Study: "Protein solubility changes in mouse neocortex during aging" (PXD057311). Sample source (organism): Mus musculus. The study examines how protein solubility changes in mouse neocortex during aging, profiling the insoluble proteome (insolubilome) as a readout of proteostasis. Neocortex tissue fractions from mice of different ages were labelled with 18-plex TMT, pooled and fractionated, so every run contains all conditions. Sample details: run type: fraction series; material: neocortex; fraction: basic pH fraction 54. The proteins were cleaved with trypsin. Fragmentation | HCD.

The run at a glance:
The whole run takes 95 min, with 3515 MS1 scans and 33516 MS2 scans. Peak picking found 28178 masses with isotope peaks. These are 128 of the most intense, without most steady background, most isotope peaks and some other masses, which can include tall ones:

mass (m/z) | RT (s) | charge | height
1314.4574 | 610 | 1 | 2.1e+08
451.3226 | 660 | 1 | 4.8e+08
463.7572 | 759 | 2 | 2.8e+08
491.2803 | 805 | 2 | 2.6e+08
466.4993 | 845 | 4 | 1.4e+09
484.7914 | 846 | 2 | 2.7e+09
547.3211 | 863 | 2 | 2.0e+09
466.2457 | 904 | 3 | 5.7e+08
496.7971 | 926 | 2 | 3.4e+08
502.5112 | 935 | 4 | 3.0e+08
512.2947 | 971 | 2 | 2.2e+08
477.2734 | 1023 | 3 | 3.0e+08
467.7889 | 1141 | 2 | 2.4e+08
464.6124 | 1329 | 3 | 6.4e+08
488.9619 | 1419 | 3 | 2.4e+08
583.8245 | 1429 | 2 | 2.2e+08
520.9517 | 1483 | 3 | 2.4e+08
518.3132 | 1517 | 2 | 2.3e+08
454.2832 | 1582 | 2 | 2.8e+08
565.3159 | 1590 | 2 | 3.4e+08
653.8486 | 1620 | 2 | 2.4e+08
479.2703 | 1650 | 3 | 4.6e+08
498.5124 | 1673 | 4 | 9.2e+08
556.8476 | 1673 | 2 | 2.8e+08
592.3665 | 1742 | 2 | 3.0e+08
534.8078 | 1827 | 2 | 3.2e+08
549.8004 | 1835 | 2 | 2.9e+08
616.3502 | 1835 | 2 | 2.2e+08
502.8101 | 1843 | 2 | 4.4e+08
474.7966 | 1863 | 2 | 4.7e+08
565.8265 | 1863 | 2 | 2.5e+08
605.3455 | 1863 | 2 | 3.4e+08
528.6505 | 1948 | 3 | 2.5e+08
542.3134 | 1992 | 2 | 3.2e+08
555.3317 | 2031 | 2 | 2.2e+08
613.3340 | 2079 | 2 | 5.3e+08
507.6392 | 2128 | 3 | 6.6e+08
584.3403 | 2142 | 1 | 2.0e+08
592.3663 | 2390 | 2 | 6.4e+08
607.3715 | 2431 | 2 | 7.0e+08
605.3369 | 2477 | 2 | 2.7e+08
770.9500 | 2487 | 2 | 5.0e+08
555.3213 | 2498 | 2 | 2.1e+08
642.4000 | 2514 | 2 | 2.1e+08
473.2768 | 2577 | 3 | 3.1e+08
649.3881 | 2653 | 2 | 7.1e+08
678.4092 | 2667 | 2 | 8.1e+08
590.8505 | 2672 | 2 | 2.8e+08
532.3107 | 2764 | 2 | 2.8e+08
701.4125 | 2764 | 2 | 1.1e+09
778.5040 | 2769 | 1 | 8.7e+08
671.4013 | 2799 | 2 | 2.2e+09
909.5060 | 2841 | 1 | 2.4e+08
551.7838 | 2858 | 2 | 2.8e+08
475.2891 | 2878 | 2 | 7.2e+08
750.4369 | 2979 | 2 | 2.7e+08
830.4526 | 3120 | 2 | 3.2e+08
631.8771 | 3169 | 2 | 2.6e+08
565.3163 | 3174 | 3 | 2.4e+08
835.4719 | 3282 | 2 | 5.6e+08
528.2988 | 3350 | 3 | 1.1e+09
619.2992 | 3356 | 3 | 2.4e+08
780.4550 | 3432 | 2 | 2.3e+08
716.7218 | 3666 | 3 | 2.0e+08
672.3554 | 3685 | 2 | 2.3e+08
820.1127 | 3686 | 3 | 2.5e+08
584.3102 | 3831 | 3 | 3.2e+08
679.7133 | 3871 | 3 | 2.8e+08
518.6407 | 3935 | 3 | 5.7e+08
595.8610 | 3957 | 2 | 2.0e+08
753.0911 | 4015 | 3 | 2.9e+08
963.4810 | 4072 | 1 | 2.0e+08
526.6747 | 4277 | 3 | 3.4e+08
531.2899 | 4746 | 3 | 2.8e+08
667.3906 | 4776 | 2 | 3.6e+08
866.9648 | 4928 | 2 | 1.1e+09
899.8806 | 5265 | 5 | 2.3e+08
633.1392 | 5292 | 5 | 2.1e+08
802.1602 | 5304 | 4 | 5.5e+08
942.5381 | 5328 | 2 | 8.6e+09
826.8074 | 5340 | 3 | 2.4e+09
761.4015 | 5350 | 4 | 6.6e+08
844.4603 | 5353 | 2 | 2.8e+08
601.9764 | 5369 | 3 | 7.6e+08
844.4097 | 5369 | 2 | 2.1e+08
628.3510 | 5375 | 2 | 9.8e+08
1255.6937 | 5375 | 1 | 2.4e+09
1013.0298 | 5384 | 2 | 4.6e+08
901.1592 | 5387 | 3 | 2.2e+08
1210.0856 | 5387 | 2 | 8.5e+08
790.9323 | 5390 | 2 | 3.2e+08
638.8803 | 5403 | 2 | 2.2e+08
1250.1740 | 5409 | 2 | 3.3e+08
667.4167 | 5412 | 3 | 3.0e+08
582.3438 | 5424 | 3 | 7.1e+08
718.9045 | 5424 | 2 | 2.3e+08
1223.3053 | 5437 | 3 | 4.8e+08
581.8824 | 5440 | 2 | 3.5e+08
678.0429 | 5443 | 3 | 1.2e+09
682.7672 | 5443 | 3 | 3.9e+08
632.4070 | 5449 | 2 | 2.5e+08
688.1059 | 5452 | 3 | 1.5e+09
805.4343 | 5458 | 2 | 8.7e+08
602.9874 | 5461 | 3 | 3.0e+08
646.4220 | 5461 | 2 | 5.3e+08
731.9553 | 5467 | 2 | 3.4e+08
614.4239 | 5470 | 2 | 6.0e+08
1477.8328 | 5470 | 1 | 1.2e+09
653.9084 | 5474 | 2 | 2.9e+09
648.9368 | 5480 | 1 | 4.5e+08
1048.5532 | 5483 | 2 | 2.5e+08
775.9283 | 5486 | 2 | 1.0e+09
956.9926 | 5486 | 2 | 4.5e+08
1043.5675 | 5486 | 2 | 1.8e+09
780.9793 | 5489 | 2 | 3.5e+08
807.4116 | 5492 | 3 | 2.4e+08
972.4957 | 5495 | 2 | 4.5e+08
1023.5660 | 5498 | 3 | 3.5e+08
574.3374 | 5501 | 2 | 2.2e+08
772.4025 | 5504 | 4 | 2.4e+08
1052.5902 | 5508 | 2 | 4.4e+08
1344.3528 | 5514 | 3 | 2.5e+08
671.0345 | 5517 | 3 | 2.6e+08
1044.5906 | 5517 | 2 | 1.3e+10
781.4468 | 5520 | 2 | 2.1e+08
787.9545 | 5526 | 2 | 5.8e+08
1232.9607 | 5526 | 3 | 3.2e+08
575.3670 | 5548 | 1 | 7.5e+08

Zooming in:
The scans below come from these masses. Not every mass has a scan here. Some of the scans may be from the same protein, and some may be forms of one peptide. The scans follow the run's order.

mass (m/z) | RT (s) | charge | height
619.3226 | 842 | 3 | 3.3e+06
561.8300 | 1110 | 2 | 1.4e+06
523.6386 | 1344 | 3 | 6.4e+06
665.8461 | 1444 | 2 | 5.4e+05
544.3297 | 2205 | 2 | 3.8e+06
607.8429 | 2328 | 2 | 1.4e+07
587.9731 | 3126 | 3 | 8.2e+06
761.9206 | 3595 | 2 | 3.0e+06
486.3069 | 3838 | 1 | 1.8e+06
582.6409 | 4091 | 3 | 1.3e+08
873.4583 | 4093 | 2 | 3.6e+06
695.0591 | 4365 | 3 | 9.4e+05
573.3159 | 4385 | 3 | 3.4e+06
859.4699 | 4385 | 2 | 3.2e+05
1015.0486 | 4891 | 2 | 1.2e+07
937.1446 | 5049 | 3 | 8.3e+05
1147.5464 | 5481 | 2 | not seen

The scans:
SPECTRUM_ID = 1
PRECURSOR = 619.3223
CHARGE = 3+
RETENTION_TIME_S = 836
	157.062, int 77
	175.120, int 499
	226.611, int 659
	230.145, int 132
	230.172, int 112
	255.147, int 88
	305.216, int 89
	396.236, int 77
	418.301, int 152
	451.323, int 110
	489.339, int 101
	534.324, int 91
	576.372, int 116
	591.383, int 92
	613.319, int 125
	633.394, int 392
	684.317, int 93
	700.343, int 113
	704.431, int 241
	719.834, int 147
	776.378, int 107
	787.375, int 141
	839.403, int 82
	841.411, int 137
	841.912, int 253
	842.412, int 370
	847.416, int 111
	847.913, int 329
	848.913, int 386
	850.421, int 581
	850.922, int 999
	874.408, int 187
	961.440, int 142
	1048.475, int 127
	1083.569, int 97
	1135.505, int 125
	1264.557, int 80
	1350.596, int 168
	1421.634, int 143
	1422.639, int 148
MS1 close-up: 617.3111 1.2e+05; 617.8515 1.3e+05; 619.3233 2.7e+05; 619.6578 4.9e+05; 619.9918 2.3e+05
Peptide candidates: {"[+304.2071]-LASGASSSSSEEQRR": "99%"}
Peak annotations: 175.120: y1; 230.145: y3^2; 684.317: y13^2; 719.834: y14^2; 418.301: b1; 489.339: b2; 576.372: b3; 633.394: b4; 704.431: b5; 700.343: y5-NH3; 787.375: y6-NH3; 874.408: y7-NH3; 961.440: y8-NH3; 1048.475: y9-NH3; 1135.505: y10-NH3; 1350.596: y13-NH3; 1421.634: y14-NH3; 613.319: prec-H2O^3; 305.216: intact tag; 1422.639: y14-NH3 iso1

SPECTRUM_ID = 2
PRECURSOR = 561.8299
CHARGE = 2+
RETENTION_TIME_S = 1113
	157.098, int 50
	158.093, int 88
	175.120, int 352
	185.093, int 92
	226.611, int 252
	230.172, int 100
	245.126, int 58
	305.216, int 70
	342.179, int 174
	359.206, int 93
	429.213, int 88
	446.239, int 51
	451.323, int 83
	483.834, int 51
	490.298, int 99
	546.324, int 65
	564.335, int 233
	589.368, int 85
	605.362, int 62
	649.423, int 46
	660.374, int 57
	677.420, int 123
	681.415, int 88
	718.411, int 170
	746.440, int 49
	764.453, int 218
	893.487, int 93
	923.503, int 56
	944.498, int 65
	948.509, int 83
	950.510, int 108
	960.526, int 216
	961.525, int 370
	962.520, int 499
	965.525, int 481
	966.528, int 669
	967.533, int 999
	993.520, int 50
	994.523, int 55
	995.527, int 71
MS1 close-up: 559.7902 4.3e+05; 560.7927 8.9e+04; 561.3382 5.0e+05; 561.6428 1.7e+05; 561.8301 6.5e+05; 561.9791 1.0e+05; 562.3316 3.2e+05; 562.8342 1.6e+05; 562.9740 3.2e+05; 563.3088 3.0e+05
Peptide candidates: {"[+304.2071]-GTTISPSR": "99%"}
Peak annotations: 175.120: y1; 359.206: y3; 446.239: y4; 660.374: y6; 564.335: b3; 677.420: b4; 764.453: b5; 158.093: y1-NH3; 245.126: y2-NH3; 342.179: y3-NH3; 429.213: y4-NH3; 546.324: b3-H2O; 746.440: b5-H2O; 649.423: a4; 305.216: intact tag

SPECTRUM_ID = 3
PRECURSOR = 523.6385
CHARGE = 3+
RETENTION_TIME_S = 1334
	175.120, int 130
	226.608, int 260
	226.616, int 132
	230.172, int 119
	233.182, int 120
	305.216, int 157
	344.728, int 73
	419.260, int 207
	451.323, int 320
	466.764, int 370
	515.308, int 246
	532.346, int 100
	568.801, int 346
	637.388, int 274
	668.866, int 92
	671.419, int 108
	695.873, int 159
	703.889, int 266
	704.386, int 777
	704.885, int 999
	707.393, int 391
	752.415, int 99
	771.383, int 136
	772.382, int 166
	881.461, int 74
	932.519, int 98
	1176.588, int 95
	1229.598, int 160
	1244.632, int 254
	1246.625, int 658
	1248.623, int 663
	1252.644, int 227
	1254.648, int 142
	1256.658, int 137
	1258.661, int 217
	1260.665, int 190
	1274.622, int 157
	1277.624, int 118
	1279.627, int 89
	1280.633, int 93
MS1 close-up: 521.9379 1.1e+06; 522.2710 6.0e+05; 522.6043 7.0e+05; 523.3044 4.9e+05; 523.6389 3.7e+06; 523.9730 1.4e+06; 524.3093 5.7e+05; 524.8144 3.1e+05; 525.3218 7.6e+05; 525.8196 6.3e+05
Peptide candidates: {"[+304.2071]-NLREDGEK[+304.2071]": "99%"}
Peak annotations: 451.323: y1; 637.388: y3; 752.415: y4; 881.461: y5; 419.260: b1; 532.346: b2; 344.728: b3^2; 932.519: b5; 466.764: b5^2; 671.419: b3-NH3; 305.216: intact tag

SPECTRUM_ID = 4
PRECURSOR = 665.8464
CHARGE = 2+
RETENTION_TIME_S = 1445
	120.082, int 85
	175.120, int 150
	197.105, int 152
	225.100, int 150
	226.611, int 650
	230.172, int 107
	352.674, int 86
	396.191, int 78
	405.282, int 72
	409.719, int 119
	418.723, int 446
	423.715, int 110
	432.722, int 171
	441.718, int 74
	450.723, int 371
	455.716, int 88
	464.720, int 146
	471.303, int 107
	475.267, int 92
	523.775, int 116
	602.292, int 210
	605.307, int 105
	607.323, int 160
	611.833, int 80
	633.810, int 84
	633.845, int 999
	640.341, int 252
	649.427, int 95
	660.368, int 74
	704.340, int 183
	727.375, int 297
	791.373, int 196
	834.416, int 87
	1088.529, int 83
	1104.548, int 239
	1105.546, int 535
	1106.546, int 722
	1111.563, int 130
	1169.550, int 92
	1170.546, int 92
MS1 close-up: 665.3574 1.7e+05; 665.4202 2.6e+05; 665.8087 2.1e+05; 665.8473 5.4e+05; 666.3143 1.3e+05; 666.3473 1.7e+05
Peptide candidates: {"[+304.2071]-QGM[+15.9949]SPTFSR": "90%"}
Peak annotations: 175.120: y1; 607.323: y5; 834.416: y8-CH4SO; 660.368: b4-CH4SO; 405.282: a1; 633.845: prec-CH4SO^2; 120.082: immonium F

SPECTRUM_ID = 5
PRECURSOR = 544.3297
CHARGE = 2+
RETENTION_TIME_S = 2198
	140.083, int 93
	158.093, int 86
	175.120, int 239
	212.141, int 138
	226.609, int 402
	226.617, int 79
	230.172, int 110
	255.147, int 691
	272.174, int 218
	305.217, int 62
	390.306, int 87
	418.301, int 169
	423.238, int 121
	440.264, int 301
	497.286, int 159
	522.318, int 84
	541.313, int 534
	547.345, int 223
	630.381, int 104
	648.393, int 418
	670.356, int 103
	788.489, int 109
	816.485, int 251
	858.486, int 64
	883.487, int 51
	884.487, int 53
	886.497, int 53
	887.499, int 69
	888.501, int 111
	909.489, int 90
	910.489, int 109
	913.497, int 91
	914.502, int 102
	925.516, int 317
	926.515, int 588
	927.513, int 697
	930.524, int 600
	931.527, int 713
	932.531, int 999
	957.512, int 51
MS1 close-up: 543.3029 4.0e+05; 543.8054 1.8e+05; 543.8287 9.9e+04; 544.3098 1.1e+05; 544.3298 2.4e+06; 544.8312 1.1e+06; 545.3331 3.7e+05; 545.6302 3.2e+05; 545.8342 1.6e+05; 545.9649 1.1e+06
Peptide candidates: {"[+304.2071]-IETPAPR": "75%", "[+304.2071]-LETPAPR": "20%"}
Peak annotations for the first candidate: 175.120: y1; 272.174: y2; 440.264: y4; 541.313: y5; 670.356: y6; 418.301: b1; 547.345: b2; 648.393: b3; 816.485: b5; 158.093: y1-NH3; 255.147: y2-NH3; 423.238: y4-NH3; 630.381: b3-H2O; 390.306: a1; 788.489: a5; 305.217: intact tag

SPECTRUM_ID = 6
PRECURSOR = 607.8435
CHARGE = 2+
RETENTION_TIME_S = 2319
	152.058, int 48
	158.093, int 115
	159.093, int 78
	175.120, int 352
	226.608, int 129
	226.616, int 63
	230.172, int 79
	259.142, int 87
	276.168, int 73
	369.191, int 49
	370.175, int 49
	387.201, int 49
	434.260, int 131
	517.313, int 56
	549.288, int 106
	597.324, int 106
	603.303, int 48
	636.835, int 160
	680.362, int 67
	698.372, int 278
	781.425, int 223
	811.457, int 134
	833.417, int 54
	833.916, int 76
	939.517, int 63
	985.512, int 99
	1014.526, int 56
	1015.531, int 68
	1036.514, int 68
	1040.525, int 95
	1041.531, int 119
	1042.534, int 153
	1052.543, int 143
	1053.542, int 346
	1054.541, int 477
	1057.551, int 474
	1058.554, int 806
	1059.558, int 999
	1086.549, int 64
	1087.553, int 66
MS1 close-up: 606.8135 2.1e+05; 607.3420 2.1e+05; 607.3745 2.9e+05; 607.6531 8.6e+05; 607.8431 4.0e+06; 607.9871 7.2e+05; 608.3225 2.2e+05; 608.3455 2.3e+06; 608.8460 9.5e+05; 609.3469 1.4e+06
Peptide candidates: {"[+304.2071]-EYTLQTR": "99%"}
Peak annotations: 175.120: y1; 276.168: y2; 517.313: y4; 781.425: y6; 434.260: b1; 597.324: b2; 698.372: b3; 811.457: b4; 939.517: b5; 158.093: y1-NH3; 259.142: y2-NH3; 387.201: y3-NH3; 680.362: b3-H2O

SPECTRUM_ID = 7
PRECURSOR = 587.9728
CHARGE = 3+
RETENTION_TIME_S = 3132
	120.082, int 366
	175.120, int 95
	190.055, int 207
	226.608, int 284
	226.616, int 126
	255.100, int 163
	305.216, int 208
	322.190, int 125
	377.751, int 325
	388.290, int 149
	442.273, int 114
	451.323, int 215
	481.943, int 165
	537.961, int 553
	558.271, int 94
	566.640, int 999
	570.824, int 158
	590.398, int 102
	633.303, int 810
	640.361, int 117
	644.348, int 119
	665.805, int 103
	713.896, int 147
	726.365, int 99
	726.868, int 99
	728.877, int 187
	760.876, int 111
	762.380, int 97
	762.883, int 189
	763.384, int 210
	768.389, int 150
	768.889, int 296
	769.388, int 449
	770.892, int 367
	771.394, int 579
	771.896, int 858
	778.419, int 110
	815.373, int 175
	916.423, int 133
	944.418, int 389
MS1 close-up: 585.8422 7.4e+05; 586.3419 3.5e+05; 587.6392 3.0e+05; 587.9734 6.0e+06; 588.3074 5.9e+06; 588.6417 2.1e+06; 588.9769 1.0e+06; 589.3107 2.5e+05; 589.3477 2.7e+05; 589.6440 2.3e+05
Peptide candidates: {"[+42.0106]-M[+15.9949]EFRQEEFRK[+304.2071]": "99%"}
Peak annotations: 451.323: y1; 377.751: y3^2; 442.273: y4^2; 570.824: y6^2; 481.943: y8^3; 190.055: b1; 590.398: y2-NH3; 640.361: y7-NH3^2; 713.896: y8-NH3^2; 778.419: y9-NH3^2; 255.100: b2-CH4SO; 558.271: b4-CH4SO; 815.373: b6-CH4SO; 944.418: b7-CH4SO; 566.640: prec-CH4SO^3; 120.082: immonium F; 305.216: intact tag

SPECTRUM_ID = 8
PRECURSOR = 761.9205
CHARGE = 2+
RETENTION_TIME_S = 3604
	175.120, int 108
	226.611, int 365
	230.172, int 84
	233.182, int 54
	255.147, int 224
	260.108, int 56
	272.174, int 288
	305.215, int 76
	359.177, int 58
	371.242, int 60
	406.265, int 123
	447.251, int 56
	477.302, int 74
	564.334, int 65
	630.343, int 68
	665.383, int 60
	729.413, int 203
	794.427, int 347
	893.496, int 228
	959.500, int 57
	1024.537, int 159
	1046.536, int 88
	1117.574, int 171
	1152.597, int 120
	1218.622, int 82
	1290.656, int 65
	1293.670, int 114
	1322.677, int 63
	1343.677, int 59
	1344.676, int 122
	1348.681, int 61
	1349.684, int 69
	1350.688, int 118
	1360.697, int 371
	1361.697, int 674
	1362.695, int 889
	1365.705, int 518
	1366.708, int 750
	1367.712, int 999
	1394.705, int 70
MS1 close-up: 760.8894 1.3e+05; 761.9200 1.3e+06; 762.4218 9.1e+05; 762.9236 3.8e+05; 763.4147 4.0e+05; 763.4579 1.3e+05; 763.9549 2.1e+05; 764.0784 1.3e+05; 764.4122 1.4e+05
Peptide candidates: {"[+304.2071]-TASTEVMQVPR": "99%"}
Peak annotations: 175.120: y1; 272.174: y2; 371.242: y3; 630.343: y5; 729.413: y6; 959.500: y8; 1046.536: y9; 1117.574: y10; 406.265: b1; 477.302: b2; 564.334: b3; 665.383: b4; 794.427: b5; 893.496: b6; 1024.537: b7; 1152.597: b8; 255.147: y2-NH3; 359.177: internal VMQ; 305.215: intact tag

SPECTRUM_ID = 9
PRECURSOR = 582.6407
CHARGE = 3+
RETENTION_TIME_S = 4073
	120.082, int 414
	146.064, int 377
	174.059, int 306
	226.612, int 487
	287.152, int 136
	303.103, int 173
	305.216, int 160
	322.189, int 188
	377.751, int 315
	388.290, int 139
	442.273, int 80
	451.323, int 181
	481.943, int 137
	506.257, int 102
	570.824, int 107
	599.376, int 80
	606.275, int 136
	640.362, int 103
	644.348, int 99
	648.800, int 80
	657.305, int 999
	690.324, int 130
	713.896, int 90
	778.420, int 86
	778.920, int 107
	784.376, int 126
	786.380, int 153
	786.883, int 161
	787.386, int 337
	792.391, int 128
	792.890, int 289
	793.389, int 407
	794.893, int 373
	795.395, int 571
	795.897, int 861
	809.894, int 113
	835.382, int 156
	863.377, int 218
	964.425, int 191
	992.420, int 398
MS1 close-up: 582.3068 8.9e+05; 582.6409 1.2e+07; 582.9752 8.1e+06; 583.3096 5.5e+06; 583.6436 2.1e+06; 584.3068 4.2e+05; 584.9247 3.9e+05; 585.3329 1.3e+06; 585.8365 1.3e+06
Relative to scan 7, the neutral mass is about 16.00 Da lighter. Recurring here: that scan's y1, y3^2, y4^2, y6^2 and y8^3. Moved by the same mass: scan 7's b1 to 174.059.
Peptide candidates: {"[+42.0106]-MEFRQEEFRK[+304.2071]": "99%"}
Peak annotations: 451.323: y1; 377.751: y3^2; 442.273: y4^2; 570.824: y6^2; 481.943: y8^3; 174.059: b1; 303.103: b2; 606.275: b4; 863.377: b6; 992.420: b7; 640.362: y7-NH3^2; 713.896: y8-NH3^2; 778.420: y9-NH3^2; 146.064: a1; 835.382: a6; 964.425: a7; 120.082: immonium F; 305.216: intact tag; 778.920: y9-NH3^2 iso1

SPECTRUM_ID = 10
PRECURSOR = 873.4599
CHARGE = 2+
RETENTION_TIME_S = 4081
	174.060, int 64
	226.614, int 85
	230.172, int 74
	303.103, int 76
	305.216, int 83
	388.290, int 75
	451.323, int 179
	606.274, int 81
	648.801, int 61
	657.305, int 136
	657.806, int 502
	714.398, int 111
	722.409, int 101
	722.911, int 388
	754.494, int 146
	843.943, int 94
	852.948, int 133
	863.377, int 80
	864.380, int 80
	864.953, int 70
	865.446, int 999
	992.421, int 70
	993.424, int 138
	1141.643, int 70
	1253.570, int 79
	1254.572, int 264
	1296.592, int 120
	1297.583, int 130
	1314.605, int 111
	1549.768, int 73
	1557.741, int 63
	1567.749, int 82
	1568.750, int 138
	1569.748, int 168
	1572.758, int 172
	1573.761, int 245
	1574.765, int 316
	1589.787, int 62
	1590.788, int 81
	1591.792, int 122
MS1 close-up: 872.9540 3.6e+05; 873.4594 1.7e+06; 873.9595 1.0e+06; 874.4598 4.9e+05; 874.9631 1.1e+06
Same neutral mass as scan 9, in a different charge state and at about the same time. Recurring here: scan 9's b1, b2, b4, b6, b7 and y1.
Peptide candidates: {"[+42.0106]-MEFRQEEFRK[+304.2071]": "90%"}
Peak annotations: 451.323: y1; 754.494: y3; 722.409: y8^2; 174.060: b1; 303.103: b2; 606.274: b4; 863.377: b6; 992.421: b7; 305.216: intact tag; 864.380: b6 iso1

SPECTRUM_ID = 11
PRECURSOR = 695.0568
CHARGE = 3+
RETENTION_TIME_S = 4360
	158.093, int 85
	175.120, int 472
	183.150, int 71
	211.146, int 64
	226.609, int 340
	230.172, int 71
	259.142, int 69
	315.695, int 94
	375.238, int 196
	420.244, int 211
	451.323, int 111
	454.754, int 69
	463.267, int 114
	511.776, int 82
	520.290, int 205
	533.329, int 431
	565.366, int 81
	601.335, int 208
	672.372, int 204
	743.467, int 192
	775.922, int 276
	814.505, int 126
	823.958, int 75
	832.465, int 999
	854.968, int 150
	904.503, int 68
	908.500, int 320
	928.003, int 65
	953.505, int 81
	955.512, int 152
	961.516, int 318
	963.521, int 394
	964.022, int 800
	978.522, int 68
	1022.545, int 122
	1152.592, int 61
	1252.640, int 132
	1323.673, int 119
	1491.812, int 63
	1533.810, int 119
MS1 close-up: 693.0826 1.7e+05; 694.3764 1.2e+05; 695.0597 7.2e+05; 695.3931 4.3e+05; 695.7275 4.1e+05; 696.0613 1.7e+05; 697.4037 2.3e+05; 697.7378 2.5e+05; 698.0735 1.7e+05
Peptide candidates: {"[+304.2071]-DLPLATENPRAPEVTR": "99%"}
Peak annotations: 175.120: y1; 375.238: y3; 601.335: y5; 672.372: y6; 463.267: y8^2; 520.290: y9^2; 775.922: y14^2; 832.465: y15^2; 420.244: b1; 533.329: b2; 743.467: b4; 814.505: b5; 854.968: b13^2; 904.503: b14^2; 158.093: y1-NH3; 259.142: y2-NH3; 908.500: y8-NH3; 454.754: y8-NH3^2; 1022.545: y9-NH3; 511.776: y9-NH3^2; 1252.640: y11-NH3; 1323.673: y12-NH3; 1533.810: y14-NH3; 823.958: y15-NH3^2; 183.150: internal LP-CO; 211.146: internal LP

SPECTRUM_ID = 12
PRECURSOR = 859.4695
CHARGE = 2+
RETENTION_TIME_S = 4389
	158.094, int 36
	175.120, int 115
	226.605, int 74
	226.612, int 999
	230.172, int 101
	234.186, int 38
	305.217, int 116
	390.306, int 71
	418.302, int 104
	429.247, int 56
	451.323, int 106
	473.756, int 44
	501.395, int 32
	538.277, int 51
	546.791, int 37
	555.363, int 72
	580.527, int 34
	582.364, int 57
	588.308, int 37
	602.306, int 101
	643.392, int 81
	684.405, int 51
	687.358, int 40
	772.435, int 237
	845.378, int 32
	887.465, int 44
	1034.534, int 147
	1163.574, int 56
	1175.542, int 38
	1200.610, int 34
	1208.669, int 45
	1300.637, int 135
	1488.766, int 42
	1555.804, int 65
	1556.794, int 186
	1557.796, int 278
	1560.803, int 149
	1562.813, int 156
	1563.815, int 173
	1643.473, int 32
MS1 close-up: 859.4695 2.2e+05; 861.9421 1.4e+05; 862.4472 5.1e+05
Peptide candidates: {"[+304.2071]-LHEFDEQVAAVR": "99%"}
Peak annotations: 175.120: y1; 643.392: y6; 772.435: y7; 887.465: y8; 1034.534: y9; 1163.574: y10; 1300.637: y11; 418.302: b1; 555.363: b2; 684.405: b3; 538.277: b6^2; 602.306: b7^2; 687.358: b9^2; 158.094: y1-NH3; 390.306: a1; 305.217: intact tag

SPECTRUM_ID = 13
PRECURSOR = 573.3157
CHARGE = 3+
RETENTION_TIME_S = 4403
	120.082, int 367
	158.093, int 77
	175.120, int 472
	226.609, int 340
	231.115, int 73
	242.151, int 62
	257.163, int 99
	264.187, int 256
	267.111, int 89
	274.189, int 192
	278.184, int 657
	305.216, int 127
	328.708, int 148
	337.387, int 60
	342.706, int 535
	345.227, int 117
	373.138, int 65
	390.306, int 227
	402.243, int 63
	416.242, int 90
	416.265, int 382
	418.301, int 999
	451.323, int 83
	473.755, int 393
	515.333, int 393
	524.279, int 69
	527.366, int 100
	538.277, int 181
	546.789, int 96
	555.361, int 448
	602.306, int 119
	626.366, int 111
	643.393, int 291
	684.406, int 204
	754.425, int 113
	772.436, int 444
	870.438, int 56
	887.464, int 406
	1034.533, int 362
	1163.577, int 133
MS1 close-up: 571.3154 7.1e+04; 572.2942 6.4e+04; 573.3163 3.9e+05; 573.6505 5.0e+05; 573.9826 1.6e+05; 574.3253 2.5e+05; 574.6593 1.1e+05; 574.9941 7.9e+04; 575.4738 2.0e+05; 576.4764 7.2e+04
Same neutral mass as scan 12, at another charge and at about the same time. Recurring here: that scan's b6^2, b7^2, y1, y6, y7, y8, y9 and y10.
Peptide candidates: {"[+304.2071]-LHEFDEQVAAVR": "99%"}
Peak annotations: 175.120: y1; 274.189: y2; 345.227: y3; 416.265: y4; 515.333: y5; 643.393: y6; 772.436: y7; 887.464: y8; 1034.533: y9; 1163.577: y10; 418.301: b1; 555.361: b2; 278.184: b2^2; 684.406: b3; 342.706: b3^2; 416.242: b4^2; 473.755: b5^2; 538.277: b6^2; 602.306: b7^2; 158.093: y1-NH3; 257.163: y2-NH3; 626.366: y6-NH3; 754.425: y7-H2O; 870.438: y8-NH3; 390.306: a1; 527.366: a2; 242.151: internal VAA; 267.111: internal HE; 373.138: internal DEQ; 120.082: immonium F; 305.216: intact tag

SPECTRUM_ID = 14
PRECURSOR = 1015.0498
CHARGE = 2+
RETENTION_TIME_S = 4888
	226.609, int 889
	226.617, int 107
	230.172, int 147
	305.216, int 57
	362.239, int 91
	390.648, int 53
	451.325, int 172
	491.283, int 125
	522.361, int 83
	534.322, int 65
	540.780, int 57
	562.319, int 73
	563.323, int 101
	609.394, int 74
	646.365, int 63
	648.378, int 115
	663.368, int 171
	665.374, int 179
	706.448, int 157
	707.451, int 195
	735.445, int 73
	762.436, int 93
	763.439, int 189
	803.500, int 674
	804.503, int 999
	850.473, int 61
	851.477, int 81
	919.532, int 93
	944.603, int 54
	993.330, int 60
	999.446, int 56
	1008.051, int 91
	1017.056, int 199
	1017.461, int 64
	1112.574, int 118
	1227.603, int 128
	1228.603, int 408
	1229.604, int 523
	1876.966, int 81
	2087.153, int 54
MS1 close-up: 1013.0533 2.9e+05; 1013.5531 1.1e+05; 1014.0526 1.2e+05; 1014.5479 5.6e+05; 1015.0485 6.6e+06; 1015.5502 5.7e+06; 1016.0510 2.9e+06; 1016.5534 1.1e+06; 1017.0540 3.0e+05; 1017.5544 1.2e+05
Peptide candidates: {"[+304.2071]-GEATVSFDDPPSAK[+304.2071]": "99%"}
Peak annotations: 451.325: y1; 522.361: y2; 609.394: y3; 706.448: y4; 803.500: y5; 362.239: b1; 491.283: b2; 562.319: b3; 663.368: b4; 762.436: b5; 534.322: a3; 305.216: intact tag

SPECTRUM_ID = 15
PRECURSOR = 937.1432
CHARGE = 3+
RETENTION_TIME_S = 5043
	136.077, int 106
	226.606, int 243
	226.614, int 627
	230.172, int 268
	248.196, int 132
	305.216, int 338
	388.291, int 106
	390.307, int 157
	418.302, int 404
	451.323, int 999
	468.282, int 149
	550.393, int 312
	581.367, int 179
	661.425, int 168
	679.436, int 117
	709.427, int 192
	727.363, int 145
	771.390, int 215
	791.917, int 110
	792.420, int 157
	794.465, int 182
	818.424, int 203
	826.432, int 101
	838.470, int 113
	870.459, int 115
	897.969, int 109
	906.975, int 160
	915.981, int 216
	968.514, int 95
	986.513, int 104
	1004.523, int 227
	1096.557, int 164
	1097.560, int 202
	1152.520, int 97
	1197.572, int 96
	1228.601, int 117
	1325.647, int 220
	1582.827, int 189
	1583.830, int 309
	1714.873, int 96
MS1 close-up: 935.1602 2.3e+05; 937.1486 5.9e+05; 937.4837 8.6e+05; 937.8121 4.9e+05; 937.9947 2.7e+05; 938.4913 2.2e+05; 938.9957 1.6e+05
Peptide candidates: {"[+304.2071]-IYQEEEMPESGAGSEFNRK[+304.2071]": "90%"}
Peak annotations: 451.323: y1; 1582.827: y12; 791.917: y12^2; 418.302: b1; 581.367: b2; 709.427: b3; 838.470: b4; 1096.557: b6; 390.307: a1; 136.077: immonium Y; 305.216: intact tag; 792.420: y12^2 iso1; 1097.560: b6 iso1; 1583.830: y12 iso1

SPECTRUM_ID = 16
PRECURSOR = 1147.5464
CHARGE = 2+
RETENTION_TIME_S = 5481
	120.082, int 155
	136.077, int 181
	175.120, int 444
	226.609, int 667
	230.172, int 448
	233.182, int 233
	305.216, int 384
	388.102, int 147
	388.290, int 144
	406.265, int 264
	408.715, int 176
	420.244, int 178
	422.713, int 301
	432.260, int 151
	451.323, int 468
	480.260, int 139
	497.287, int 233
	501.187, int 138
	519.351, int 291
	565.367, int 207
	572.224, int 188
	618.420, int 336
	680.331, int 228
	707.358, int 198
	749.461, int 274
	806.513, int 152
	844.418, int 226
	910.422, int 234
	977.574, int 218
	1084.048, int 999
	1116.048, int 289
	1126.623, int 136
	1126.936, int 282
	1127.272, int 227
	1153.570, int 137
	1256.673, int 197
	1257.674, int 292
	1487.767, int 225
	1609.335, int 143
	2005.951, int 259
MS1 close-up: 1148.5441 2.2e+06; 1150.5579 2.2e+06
Peptide candidates: {"[+304.2071]-MEDTEPFSAELLSAM[+15.9949]M[+15.9949]R": "60%", "none of these": "40%"}
Peak annotations: 175.120: y1; 680.331: b3; 910.422: b5; 120.082: immonium F; 305.216: intact tag

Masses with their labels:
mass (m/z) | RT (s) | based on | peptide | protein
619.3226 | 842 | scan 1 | [+304.2071]-LASGASSSSSEEQRR | Ttbk1
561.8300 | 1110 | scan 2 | [+304.2071]-GTTISPSR | Ttbk1
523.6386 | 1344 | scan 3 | [+304.2071]-NLREDGEK[+304.2071] | Gnai1 (or a close relative)
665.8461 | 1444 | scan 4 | [+304.2071]-QGM[+15.9949]SPTFSR | Ablim3
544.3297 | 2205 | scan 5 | [+304.2071]-IETPAPR (I or L uncertain) | Rtkn (or a close relative)
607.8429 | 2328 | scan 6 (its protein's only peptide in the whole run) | [+304.2071]-EYTLQTR | Lars2 (rests on one peptide)
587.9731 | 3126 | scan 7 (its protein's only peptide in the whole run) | [+42.0106]-M[+15.9949]EFRQEEFRK[+304.2071] | Slc17a7 (rests on one peptide)
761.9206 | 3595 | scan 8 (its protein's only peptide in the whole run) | [+304.2071]-TASTEVMQVPR | Armcx2 (rests on one peptide)
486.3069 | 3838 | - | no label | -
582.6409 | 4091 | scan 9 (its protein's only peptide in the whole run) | [+42.0106]-MEFRQEEFRK[+304.2071] | Slc17a7 (rests on one peptide)
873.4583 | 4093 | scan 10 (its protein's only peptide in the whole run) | [+42.0106]-MEFRQEEFRK[+304.2071] | Slc17a7 (rests on one peptide)
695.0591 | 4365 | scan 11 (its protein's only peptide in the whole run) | [+304.2071]-DLPLATENPRAPEVTR | Inpp5d (rests on one peptide)
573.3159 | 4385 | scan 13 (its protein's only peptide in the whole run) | [+304.2071]-LHEFDEQVAAVR | Herc2 (rests on one peptide)
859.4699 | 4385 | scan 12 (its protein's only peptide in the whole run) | [+304.2071]-LHEFDEQVAAVR | Herc2 (rests on one peptide)
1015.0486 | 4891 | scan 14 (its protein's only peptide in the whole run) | [+304.2071]-GEATVSFDDPPSAK[+304.2071] | Fus (rests on one peptide)
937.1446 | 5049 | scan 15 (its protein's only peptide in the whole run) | [+304.2071]-IYQEEEMPESGAGSEFNRK[+304.2071] | Gtf2f1 (rests on one peptide)
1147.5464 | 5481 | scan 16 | [+304.2071]-MEDTEPFSAELLSAM[+15.9949]M[+15.9949]R (uncertain) | Gnao1, if the peptide is right

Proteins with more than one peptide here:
- Scans 1 and 2: 2 peptides of Tau-tubulin kinase 1 (Ttbk1, Q6PCN3). These scans cover residues 1030-1037 and 1098-1112 of its 1308 residues.